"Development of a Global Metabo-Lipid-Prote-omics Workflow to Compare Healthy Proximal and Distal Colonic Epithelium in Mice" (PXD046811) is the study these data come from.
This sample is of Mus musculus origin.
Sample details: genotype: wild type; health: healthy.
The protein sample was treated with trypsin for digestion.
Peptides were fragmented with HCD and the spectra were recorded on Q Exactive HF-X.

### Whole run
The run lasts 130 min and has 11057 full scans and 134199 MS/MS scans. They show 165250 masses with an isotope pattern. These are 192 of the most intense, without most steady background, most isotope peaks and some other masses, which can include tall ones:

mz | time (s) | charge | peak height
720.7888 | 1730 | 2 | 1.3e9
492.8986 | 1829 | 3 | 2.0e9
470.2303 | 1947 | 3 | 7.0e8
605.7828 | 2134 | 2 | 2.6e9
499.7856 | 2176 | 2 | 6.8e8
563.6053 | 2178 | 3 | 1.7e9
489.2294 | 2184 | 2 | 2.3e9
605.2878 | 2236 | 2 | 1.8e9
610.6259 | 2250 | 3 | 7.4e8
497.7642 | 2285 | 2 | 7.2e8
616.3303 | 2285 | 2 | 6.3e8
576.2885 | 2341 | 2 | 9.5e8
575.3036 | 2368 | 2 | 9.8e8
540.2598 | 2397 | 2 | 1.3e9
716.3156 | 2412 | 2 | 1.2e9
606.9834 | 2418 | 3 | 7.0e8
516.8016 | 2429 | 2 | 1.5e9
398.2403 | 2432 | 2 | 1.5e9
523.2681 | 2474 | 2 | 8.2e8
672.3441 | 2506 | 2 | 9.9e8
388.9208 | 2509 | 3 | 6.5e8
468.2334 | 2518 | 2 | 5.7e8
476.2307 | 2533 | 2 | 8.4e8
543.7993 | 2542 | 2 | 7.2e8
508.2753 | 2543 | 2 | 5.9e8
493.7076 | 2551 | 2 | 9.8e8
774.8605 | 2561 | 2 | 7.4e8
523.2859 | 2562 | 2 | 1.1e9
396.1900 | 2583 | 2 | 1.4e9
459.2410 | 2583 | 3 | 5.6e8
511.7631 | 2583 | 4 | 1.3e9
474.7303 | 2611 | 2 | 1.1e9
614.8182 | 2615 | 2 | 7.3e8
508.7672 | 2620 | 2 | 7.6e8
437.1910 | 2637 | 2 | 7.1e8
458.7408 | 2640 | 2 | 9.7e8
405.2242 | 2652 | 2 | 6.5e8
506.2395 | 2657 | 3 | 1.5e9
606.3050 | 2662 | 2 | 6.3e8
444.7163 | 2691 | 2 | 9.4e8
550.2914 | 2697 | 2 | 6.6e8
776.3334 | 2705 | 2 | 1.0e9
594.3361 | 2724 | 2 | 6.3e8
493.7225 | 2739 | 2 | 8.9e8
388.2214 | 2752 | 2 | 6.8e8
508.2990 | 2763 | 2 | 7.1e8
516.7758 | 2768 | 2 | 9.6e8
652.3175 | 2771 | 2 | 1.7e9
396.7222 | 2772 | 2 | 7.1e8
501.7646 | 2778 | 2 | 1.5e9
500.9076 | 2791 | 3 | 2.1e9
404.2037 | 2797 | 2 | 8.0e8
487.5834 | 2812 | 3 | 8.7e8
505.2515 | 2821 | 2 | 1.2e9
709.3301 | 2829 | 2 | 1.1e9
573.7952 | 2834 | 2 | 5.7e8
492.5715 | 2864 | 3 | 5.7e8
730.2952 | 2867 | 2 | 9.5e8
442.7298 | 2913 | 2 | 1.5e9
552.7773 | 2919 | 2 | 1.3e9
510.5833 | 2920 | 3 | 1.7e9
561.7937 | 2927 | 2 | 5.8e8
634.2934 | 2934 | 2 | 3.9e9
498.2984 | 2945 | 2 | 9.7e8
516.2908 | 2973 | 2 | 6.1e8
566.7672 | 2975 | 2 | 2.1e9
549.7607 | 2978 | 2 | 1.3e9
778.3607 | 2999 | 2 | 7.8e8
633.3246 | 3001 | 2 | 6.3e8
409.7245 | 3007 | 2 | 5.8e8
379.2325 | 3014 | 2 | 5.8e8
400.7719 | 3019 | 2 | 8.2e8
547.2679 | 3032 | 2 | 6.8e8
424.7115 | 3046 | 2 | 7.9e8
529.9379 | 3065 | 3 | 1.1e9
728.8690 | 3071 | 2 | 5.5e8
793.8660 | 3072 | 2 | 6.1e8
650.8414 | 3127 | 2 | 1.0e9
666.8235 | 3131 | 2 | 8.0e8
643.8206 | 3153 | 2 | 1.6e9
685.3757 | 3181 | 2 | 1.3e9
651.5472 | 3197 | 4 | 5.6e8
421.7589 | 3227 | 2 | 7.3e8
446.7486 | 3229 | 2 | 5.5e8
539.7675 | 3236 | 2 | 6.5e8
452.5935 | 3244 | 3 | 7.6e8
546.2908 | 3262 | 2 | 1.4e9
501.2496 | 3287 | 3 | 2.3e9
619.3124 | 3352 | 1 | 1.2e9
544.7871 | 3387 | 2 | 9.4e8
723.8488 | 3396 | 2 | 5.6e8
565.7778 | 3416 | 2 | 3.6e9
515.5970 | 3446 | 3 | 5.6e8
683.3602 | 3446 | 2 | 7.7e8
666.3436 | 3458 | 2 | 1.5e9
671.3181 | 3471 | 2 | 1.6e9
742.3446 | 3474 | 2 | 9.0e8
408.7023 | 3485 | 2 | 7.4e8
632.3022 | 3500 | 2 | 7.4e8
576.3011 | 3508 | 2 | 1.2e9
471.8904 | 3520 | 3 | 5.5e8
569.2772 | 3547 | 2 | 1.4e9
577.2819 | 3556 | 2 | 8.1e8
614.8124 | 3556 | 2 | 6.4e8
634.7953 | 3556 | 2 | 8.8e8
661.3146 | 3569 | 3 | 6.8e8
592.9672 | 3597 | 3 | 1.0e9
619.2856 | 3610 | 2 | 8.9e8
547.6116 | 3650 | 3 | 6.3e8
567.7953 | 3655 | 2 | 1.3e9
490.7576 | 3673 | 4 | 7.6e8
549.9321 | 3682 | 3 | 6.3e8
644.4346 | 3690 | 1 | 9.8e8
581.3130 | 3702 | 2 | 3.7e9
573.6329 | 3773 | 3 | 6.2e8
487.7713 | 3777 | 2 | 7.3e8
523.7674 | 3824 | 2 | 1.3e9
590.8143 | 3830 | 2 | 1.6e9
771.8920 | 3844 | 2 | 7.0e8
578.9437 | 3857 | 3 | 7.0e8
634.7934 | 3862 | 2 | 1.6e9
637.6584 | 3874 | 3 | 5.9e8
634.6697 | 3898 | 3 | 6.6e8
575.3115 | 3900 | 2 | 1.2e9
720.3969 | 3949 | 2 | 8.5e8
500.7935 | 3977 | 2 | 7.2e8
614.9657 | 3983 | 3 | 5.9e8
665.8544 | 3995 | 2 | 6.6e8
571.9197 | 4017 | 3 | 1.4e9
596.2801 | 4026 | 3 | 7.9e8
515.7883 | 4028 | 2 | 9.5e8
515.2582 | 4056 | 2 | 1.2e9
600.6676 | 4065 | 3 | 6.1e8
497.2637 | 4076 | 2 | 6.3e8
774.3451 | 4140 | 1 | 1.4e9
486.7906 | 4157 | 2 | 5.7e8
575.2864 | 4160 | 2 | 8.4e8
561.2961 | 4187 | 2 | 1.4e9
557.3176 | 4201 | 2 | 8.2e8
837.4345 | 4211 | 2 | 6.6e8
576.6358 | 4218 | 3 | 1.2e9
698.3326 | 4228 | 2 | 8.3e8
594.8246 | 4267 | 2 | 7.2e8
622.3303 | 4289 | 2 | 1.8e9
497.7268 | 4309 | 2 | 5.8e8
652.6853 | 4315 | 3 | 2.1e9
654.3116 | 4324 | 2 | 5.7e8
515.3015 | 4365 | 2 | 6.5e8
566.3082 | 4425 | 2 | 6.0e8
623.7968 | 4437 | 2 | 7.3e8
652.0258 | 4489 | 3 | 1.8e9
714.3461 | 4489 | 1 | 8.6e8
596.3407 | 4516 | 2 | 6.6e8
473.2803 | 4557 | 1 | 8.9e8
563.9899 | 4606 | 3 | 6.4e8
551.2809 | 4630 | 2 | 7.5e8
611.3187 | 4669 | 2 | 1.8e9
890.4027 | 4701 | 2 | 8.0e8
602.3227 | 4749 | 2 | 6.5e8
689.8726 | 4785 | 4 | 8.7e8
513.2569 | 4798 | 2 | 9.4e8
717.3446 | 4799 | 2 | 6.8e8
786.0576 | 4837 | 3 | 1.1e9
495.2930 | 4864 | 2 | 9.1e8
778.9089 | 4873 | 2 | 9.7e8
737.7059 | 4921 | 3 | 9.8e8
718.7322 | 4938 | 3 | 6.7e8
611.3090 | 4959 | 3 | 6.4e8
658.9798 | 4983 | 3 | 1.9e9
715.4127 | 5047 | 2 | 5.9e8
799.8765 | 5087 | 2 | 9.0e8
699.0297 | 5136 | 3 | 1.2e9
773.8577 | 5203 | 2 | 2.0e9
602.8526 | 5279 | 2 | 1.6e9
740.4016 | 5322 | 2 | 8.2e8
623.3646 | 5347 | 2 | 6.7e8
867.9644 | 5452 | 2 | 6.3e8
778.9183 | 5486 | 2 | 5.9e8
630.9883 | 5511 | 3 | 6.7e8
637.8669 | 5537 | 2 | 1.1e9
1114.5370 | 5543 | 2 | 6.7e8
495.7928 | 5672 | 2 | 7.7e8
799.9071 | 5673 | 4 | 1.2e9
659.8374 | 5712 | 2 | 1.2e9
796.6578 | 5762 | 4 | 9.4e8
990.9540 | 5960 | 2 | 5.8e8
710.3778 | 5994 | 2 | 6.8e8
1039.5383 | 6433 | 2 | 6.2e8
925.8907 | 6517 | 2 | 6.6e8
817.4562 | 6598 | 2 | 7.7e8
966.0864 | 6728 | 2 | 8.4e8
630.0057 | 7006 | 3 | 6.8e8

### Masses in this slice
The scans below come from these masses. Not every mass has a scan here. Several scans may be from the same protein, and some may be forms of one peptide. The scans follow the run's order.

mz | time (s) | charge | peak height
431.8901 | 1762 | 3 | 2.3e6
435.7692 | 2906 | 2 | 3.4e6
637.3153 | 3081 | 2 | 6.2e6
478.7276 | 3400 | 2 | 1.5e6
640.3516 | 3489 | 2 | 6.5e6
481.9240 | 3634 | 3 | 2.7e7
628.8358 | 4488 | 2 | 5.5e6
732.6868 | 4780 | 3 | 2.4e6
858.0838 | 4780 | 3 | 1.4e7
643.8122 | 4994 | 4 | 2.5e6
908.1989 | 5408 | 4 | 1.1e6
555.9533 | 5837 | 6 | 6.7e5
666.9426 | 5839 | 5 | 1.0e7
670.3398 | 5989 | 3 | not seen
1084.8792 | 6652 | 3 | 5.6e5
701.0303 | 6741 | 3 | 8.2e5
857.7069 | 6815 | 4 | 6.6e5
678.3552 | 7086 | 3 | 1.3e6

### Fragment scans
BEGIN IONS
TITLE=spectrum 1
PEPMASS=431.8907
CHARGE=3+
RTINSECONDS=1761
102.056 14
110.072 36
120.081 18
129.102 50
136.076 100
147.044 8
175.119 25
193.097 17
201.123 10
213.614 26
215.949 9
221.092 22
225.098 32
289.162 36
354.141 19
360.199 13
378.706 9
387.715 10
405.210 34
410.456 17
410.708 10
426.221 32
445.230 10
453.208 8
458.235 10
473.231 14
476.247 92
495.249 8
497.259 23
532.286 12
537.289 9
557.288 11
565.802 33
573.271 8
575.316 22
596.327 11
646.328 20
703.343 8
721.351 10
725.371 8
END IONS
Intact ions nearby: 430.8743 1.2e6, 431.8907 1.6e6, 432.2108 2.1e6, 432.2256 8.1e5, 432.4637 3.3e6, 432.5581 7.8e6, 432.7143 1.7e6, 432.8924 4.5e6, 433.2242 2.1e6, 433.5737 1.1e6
Likeliest peptide: YGALDKNTAQGR
Conf.: 0.99
Source protein: Dehydrogenase/reductase SDR family member 7B (Dhrs7b, Q99J47)
Fragment assignments: 175.119: y1, 360.199: y3, 532.286: y5, 646.328: y6, 387.715: y7(2+), 445.230: y8(2+), 537.289: y10(2+), 565.802: y11(2+), 221.092: b2, 405.210: b4, 378.706: y7-18(2+), 557.288: y11-17(2+), 193.097: a2, 426.221: prec-17(3+), 136.076: imm(Y)
Likely interfering peptide: SHEVKAEGYEVAHGGR/4 at m/z 432.21, with 225.098: b2, 289.162: y3, 354.141: b3, 453.208: b4, 497.259: y5, 596.327: y6, 725.371: y7

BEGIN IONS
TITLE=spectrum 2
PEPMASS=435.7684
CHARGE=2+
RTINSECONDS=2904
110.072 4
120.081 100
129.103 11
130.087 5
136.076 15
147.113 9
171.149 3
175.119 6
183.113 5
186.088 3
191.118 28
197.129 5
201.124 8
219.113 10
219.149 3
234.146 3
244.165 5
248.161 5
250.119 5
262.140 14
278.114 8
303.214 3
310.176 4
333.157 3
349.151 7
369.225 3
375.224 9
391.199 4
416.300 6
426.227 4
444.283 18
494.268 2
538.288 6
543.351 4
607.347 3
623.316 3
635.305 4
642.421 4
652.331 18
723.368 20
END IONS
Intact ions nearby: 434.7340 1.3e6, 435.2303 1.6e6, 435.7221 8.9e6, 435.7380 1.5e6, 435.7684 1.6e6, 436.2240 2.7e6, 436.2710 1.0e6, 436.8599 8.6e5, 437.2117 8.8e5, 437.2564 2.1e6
Likeliest peptide: EVVVPVTK
Conf.: 0.90
Source protein: Echinoderm microtubule-associated protein-like 1 (Eml1, Q05BC3)
Fragment assignments: 147.113: y1, 248.161: y2, 444.283: y4, 543.351: y5, 642.421: y6, 129.103: y1-18, 130.087: y1-17, 310.176: b3-18, 201.124: a2
Likely interfering peptide: FANYIDK/2 at m/z 435.72, with 219.113: b2, 262.140: y2, 333.157: b3, 375.224: y3, 538.288: y4, 652.331: y5, 723.368: y6

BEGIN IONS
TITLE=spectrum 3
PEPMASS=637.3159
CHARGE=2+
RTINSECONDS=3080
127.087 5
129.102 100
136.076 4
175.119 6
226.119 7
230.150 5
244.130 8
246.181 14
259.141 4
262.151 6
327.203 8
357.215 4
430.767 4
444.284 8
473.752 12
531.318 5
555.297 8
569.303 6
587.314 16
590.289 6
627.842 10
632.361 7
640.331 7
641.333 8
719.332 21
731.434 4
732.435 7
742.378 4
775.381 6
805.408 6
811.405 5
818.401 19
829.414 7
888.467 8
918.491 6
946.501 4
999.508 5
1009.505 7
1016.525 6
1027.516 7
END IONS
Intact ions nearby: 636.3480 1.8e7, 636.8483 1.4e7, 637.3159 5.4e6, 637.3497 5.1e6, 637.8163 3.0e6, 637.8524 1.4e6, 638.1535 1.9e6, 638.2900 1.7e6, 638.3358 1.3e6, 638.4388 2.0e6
Likeliest peptide: C(+39.99)AIKVEQSAER
Conf.: 0.70
Source protein: AP-1 complex subunit beta-1 (Ap1b1, O35643) (or a close relative), if the peptide is right
Fragment assignments: 175.119: y1, 590.289: y5, 719.332: y6, 818.401: y7, 946.501: y8, 473.752: y8(2+), 555.297: b5

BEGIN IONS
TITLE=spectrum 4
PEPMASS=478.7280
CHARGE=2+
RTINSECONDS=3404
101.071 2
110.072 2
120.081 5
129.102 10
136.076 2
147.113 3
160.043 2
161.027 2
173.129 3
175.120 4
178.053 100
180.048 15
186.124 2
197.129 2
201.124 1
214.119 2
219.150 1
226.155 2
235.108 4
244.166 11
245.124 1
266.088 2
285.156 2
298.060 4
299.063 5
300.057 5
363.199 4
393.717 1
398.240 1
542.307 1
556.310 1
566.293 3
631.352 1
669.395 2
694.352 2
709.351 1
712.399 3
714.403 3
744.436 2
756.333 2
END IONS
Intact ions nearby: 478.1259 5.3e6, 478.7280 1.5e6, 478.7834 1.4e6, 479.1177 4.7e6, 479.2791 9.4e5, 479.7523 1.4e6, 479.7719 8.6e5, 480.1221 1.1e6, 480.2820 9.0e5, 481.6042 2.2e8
Likeliest peptide: DFQYIDR
Conf.: 0.90
Source protein: Epsin-2 (Epn2, Q8CHU3) (or a close relative)
Fragment assignments: 175.120: y1, 566.293: y4, 694.352: y5, 235.108: a2, 101.071: imm(Q), 120.081: imm(F), 136.076: imm(Y)

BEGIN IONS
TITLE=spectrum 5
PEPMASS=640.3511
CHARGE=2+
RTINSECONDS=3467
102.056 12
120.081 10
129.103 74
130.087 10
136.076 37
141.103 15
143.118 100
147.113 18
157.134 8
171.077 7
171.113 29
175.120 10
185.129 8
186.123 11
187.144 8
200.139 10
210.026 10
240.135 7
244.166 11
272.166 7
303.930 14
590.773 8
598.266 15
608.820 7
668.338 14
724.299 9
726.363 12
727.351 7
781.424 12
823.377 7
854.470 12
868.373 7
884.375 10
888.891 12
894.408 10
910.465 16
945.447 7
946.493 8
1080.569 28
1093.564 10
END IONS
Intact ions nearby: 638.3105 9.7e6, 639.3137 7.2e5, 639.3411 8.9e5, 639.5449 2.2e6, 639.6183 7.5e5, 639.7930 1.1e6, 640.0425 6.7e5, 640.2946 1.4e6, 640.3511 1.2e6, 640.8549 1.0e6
Likeliest peptide: AKGLEISGTFTR
Conf.: 0.90
Source protein: AP-1 complex subunit beta-1 (Ap1b1, O35643)
Fragment assignments: 175.120: y1, 668.338: y6, 781.424: y7, 910.465: y8, 1080.569: y10, 200.139: b2, 240.135: b3-17, 102.056: imm(E), 120.081: imm(F)

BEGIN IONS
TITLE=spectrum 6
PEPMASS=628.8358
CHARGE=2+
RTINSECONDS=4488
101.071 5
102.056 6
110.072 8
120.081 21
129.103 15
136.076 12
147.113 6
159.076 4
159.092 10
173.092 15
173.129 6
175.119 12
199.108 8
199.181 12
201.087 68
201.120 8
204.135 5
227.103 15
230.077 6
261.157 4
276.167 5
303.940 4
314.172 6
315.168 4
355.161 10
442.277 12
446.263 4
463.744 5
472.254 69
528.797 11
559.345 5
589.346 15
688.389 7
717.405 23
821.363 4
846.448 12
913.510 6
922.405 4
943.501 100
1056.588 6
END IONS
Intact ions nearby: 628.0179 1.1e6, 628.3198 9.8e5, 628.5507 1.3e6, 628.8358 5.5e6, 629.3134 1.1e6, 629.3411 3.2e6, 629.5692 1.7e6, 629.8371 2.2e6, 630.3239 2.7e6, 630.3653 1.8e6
Likeliest peptide: AEIPEQFGPIR
Conf.: 0.99
Source protein: Echinoderm microtubule-associated protein-like 1 (Eml1, Q05BC3)
Fragment assignments: 175.119: y1, 442.277: y4, 589.346: y5, 717.405: y6, 846.448: y7, 943.501: y8, 472.254: y8(2+), 1056.588: y9, 528.797: y9(2+), 201.087: b2, 314.172: b3, 463.744: y8-17(2+), 173.092: a2, 199.108: int(PE-28), 227.103: int(PE), 355.161: int(PEQ), 101.071: imm(Q), 102.056: imm(E), 120.081: imm(F)

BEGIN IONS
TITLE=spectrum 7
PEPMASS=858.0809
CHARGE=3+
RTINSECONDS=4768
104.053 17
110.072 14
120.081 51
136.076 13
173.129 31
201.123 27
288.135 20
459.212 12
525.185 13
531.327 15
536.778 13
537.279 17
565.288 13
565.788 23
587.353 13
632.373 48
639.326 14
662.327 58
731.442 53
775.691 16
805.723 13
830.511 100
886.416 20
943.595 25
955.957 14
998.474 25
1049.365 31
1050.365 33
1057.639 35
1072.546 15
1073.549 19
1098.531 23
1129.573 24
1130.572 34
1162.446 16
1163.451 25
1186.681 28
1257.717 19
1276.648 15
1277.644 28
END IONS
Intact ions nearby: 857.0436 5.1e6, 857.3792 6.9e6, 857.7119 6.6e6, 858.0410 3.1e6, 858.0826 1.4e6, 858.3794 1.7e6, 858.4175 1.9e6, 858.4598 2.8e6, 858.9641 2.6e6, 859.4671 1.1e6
Likeliest peptide: GTFASLSELHC(+57.02)DKLHVDPENFR
Conf.: 0.60
Source protein: Beta-globin (Hbb-bs, A8DUK4) (or a close relative), if the peptide is right
Fragment assignments: 662.327: y5, 998.474: y16(2+), 1098.531: y18(2+), 955.957: b17(2+), 288.135: b3-18, 110.072: imm(H), 120.081: imm(F)
Likely interfering peptide: DMHGDSEYNIMFGPDIC(+57.02)GPGTKK/3 at m/z 857.05, with 587.353: y6, 1049.365: b9, 1072.546: y10, 1129.573: y11, 1162.446: b10

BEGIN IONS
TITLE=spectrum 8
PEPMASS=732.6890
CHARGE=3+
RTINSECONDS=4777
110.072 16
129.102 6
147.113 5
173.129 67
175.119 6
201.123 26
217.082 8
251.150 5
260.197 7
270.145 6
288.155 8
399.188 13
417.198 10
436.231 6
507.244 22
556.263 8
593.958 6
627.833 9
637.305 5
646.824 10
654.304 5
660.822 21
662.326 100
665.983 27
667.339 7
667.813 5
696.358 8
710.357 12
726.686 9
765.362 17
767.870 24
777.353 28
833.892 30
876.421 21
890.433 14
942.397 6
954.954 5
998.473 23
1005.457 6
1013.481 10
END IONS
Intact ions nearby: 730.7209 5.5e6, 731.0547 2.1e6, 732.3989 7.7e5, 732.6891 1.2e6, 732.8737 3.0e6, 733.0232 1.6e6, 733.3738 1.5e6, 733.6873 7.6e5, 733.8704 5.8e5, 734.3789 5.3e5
Likeliest peptide: SLSELHC(+57.02)DKLHVDPENFR
Conf.: 0.99
Source protein: Beta-globin (Hbb-bs, A8DUK4) (or a close relative)
Fragment assignments: 175.119: y1, 436.231: y3, 662.326: y5, 777.353: y6, 876.421: y7, 1013.481: y8, 507.244: y8(2+), 627.833: y10(2+), 765.362: y12(2+), 833.892: y13(2+), 890.433: y14(2+), 954.954: y15(2+), 998.473: y16(2+), 665.983: y16(3+), 201.123: b2, 288.155: b3, 417.198: b4, 667.339: b6, 942.397: b8, 660.822: b11(2+), 710.357: b12(2+), 767.870: b13(2+), 270.145: b3-18, 399.188: b4-18, 173.129: a2, 726.686: prec-18(3+), 217.082: int(SE), 251.150: int(LH), 110.072: imm(H)

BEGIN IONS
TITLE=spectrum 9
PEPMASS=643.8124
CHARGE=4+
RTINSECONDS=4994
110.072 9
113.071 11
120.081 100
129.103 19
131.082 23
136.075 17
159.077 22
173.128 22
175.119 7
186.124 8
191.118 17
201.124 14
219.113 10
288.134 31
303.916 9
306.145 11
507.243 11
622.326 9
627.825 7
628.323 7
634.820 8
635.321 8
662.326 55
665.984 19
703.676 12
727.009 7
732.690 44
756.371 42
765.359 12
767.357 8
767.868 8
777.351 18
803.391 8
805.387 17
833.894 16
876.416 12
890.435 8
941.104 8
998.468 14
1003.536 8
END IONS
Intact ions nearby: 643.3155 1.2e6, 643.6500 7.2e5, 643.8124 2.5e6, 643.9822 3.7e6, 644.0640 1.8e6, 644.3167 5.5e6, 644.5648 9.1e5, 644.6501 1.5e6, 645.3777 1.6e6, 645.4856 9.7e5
Compared with scan 8, the neutral mass is about 376.18 Da heavier. Shared peaks include that scan's y7, y8(2+), y10(2+), y12(2+), y13(2+), y14(2+), y16(2+) and y16(3+).
Likeliest peptide: GTFASLSELHC(+57.02)DKLHVDPENFR
Conf.: 0.99
Source protein: Beta-globin (Hbb-bs, A8DUK4) (or a close relative)
Fragment assignments: 175.119: y1, 662.326: y5, 777.351: y6, 876.416: y7, 507.243: y8(2+), 627.825: y10(2+), 765.359: y12(2+), 833.894: y13(2+), 890.435: y14(2+), 998.468: y16(2+), 665.984: y16(3+), 703.676: y17(3+), 732.690: y18(3+), 756.371: y19(3+), 805.387: y20(3+), 159.077: b2, 306.145: b3, 288.134: b3-18, 131.082: a2, 173.128: int(SL-28), 191.118: int(FA-28), 201.124: int(SL), 219.113: int(FA), 110.072: imm(H), 120.081: imm(F), 628.323: y10(2+) isotope

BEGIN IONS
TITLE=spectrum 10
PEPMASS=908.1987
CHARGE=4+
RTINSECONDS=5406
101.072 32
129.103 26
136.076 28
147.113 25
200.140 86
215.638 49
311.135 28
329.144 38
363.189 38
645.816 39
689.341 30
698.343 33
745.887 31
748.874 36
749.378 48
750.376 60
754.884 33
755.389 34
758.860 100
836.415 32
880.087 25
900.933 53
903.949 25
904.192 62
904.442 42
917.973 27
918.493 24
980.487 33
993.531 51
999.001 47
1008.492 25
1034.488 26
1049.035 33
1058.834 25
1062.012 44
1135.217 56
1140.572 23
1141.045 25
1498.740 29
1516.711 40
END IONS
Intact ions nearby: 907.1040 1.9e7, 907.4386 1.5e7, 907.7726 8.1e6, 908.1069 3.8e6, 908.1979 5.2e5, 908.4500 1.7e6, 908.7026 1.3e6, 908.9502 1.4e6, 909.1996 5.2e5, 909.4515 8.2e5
Likeliest peptide: NINDHRPVFSQSLYELTVPEHC(+57.02)PTGYLVTDK
Conf.: 0.90
Source protein: Cadherin-related family member 2 (Cdhr2, E9Q7P9)
Fragment assignments: 147.113: y1, 363.189: y3, 993.531: y9, 645.816: y11(2+), 1516.711: y13, 758.860: y13(2+), 750.376: b6, 698.343: b12(2+), 754.884: b13(2+), 836.415: b14(2+), 900.933: b15(2+), 129.103: y1-18, 689.341: b12-18(2+), 745.887: b13-18(2+), 999.001: b17-18(2+), 1049.035: b18-17(2+), 200.140: a2, 903.949: prec-17(4+), 101.072: imm(Q), 136.076: imm(Y), 755.389: b13(2+) isotope, 904.192: prec-17(4+) isotope, 904.442: prec-17(4+) 2nd isotope

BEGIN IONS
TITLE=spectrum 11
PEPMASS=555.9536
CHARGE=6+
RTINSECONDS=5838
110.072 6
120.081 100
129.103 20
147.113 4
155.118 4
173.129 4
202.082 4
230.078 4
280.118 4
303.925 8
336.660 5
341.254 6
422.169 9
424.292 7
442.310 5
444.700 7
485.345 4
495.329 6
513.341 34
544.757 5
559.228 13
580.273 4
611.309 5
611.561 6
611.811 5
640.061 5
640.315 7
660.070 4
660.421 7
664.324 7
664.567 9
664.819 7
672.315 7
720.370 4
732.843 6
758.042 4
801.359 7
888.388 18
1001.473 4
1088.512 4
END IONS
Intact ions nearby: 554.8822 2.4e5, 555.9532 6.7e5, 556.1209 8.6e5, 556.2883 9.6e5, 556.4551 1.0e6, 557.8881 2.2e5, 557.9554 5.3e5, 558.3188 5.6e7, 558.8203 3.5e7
Likeliest peptide: KVITAFNDGLNHLDSLKGTFASLSELHC(+57.02)DK
Conf.: 0.90
Source protein: Beta-globin (Hbb-bs, A8DUK4)
Fragment assignments: 147.113: y1, 422.169: y3, 559.228: y4, 280.118: y4(2+), 672.315: y5, 336.660: y5(2+), 801.359: y6, 888.388: y7, 444.700: y7(2+), 1001.473: y8, 1088.512: y9, 544.757: y9(2+), 580.273: y10(2+), 732.843: y13(2+), 758.042: y20(3+), 341.254: b3, 513.341: b5, 129.103: y1-18, 424.292: b4-18, 495.329: b5-18, 485.345: a5, 202.082: int(ND-28), 230.078: int(ND), 110.072: imm(H), 120.081: imm(F)

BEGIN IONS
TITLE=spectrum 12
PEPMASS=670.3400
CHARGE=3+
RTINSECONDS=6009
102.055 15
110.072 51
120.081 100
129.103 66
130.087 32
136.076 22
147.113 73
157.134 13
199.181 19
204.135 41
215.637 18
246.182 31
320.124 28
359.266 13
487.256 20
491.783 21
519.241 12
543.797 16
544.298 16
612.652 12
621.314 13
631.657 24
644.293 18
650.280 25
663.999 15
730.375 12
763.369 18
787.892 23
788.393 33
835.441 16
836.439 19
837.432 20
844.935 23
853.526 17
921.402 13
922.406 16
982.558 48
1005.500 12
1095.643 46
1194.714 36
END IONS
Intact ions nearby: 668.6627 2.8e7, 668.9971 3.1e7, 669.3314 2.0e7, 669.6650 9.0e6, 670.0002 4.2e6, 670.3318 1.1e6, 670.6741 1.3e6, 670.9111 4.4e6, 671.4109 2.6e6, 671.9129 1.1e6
Likeliest peptide: unidentified

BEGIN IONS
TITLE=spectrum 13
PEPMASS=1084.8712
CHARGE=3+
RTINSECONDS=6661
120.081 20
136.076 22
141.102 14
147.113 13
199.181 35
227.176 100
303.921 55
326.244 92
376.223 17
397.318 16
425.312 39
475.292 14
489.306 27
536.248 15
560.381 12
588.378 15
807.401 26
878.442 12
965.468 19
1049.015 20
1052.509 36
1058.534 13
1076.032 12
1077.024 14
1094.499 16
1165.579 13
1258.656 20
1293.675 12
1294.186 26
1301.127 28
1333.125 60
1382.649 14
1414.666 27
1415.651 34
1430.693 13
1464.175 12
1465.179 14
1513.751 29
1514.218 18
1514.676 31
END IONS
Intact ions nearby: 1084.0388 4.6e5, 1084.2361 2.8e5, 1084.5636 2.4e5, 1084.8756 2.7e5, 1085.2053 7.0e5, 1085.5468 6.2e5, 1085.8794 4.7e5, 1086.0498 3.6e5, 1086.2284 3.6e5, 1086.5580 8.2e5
Likeliest peptide: LLVVYPWTQRYFDSFGDLSSASAIM(+15.99)GNAK
Conf.: 0.90
Source protein: Beta-globin (Hbb-bs, A8DUK4)
Fragment assignments: 147.113: y1, 536.248: y5, 807.401: y8, 878.442: y9, 965.468: y10, 1052.509: y11, 1165.579: y12, 1333.125: y24(2+), 1414.666: y25(2+), 1464.175: y26(2+), 1513.751: y27(2+), 227.176: b2, 326.244: b3, 425.312: b4, 588.378: b5, 1301.127: y24-64(2+), 1382.649: y25-64(2+), 199.181: a2, 397.318: a4, 560.381: a5, 475.292: int(LVVY), 120.081: imm(F), 136.076: imm(Y)

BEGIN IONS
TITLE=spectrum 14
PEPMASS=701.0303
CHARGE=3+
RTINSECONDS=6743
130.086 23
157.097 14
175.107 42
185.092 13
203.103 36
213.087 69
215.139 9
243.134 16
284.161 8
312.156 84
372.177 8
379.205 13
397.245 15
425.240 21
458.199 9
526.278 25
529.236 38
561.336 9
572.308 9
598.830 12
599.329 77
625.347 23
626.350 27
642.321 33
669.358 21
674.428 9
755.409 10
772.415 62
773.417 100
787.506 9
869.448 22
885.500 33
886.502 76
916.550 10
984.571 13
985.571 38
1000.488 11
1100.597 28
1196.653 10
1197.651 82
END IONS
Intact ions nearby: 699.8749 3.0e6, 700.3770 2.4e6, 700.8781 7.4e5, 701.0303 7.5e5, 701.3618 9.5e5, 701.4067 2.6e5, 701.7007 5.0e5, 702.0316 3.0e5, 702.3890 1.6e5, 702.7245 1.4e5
Likeliest peptide: EKFSPLTANLMNLLAEN(-17.03)GR
Conf.: 0.35
Source protein: ATP synthase peripheral stalk subunit OSCP, mitochondrial (Atp5po, Q9DB20), if the peptide is right
Fragment assignments: 458.199: y4, 529.236: y5, 642.321: y6, 755.409: y7, 869.448: y8, 1000.488: y9

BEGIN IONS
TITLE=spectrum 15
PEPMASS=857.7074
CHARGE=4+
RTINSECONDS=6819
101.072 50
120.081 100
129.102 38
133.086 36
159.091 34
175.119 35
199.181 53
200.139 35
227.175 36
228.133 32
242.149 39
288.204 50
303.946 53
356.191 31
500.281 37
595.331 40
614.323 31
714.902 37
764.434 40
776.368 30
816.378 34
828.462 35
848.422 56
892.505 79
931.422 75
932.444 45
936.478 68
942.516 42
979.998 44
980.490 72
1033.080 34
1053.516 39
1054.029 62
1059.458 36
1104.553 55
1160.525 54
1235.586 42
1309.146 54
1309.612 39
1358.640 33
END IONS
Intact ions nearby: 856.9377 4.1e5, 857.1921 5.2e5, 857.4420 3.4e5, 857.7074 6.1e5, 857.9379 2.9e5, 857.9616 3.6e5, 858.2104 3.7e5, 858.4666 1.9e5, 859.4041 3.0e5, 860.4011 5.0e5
Likeliest peptide: LFLKKPTETQELVQQVLSLATQDSDNPDLR with an M+1 precursor
Conf.: 0.70
Runners-up: LFLKKPTETQELVQQ(+0.98)VLSLATQDSDNPDLR (0.10)
The 1 Da shift has two readings: isotope or deamidation.
Source protein: AP-1 complex subunit beta-1 (Ap1b1, O35643)
Fragment assignments for the leading candidate: 175.119: y1, 288.204: y2, 500.281: y4, 614.323: y5, 816.378: y7, 931.422: y8, 1059.458: y9, 1160.525: y10, 714.902: b12(2+), 764.434: b13(2+), 828.462: b14(2+), 892.505: b15(2+), 595.331: b15(3+), 1033.080: b18-18(2+), 356.191: int(VQQ), 101.072: imm(Q), 120.081: imm(F)

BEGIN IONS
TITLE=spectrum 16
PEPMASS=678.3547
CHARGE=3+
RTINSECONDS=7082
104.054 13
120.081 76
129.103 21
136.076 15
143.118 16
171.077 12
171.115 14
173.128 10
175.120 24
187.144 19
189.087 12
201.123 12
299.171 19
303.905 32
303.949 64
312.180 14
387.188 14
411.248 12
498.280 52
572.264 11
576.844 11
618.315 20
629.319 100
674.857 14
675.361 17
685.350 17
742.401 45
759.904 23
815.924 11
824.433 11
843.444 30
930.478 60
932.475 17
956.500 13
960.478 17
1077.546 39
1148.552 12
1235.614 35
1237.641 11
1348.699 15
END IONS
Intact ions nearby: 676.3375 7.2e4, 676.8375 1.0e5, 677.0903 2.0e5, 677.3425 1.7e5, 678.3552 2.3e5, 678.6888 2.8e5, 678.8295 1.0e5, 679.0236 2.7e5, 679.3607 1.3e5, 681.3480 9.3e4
Likeliest peptide: LGN(+0.98)TQGIISAFSTIMSVHR
Conf.: 0.80
Runners-up: LGNTQ(+0.98)GIISAFSTIMSVHR (0.20)
The doubt is over which residue is modified.
Source protein: ATP synthase peripheral stalk subunit OSCP, mitochondrial (Atp5po, Q9DB20)
Fragment assignments for the leading candidate: 175.120: y1, 312.180: y2, 411.248: y3, 498.280: y4, 629.319: y5, 742.401: y6, 843.444: y7, 930.478: y8, 1077.546: y9, 1235.614: y11, 618.315: y11(2+), 1348.699: y12, 674.857: y12(2+), 759.904: y14(2+), 960.478: y18(2+), 171.115: b2, 387.188: b4, 572.264: b6, 685.350: b7, 956.500: b10, 143.118: a2, 171.077: int(ST-18), 173.128: int(IS-28), 189.087: int(ST), 201.123: int(IS), 299.171: int(QGI), 104.054: imm(M), 120.081: imm(F), 675.361: y12(2+) isotope

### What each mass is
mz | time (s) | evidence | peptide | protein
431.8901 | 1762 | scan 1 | YGALDKNTAQGR | Dhrs7b
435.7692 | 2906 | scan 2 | EVVVPVTK | Eml1
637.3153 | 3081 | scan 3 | C(+39.99)AIKVEQSAER (uncertain) | Ap1b1 (or a close relative), if the peptide is right
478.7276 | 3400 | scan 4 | DFQYIDR | Epn2 (or a close relative)
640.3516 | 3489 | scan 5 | AKGLEISGTFTR | Ap1b1
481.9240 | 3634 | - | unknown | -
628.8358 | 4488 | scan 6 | AEIPEQFGPIR | Eml1
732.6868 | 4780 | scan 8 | SLSELHC(+57.02)DKLHVDPENFR | Hbb-bs (or a close relative)
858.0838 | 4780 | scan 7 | GTFASLSELHC(+57.02)DKLHVDPENFR (uncertain) | Hbb-bs (or a close relative), if the peptide is right
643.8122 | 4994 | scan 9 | GTFASLSELHC(+57.02)DKLHVDPENFR | Hbb-bs (or a close relative)
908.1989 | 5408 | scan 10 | NINDHRPVFSQSLYELTVPEHC(+57.02)PTGYLVTDK | Cdhr2
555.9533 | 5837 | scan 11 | KVITAFNDGLNHLDSLKGTFASLSELHC(+57.02)DK | Hbb-bs
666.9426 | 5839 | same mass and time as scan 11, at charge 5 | KVITAFNDGLNHLDSLKGTFASLSELHC(+57.02)DK | Hbb-bs
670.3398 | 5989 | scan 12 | unknown | -
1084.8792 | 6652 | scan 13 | LLVVYPWTQRYFDSFGDLSSASAIM(+15.99)GNAK | Hbb-bs
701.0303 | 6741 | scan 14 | EKFSPLTANLMNLLAEN(-17.03)GR (only a guess) | Atp5po, if the peptide is right
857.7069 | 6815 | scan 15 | LFLKKPTETQELVQQVLSLATQDSDNPDLR with an M+1 precursor (uncertain) | Ap1b1
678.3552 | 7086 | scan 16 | LGN(+0.98)TQGIISAFSTIMSVHR (site uncertain) | Atp5po

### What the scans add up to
- Scans 2 and 6: 2 peptides of Echinoderm microtubule-associated protein-like 1 (Eml1, Q05BC3). These scans cover residues 120-127 and 496-506 of its 814 residues.
- Scans 5 and 15: 2 peptides of AP-1 complex subunit beta-1 (Ap1b1, O35643). These scans cover residues 491-520 and 726-737 of its 943 residues. Scan 3 may belong here too.
- Scans 8, 9, 11 and 13: 4 peptides of Beta-globin (Hbb-bs, A8DUK4). These scans cover residues 32-60 and 67-105 of its 147 residues. 2 of the peptides could also come from a close relative. Scan 7 may belong here too.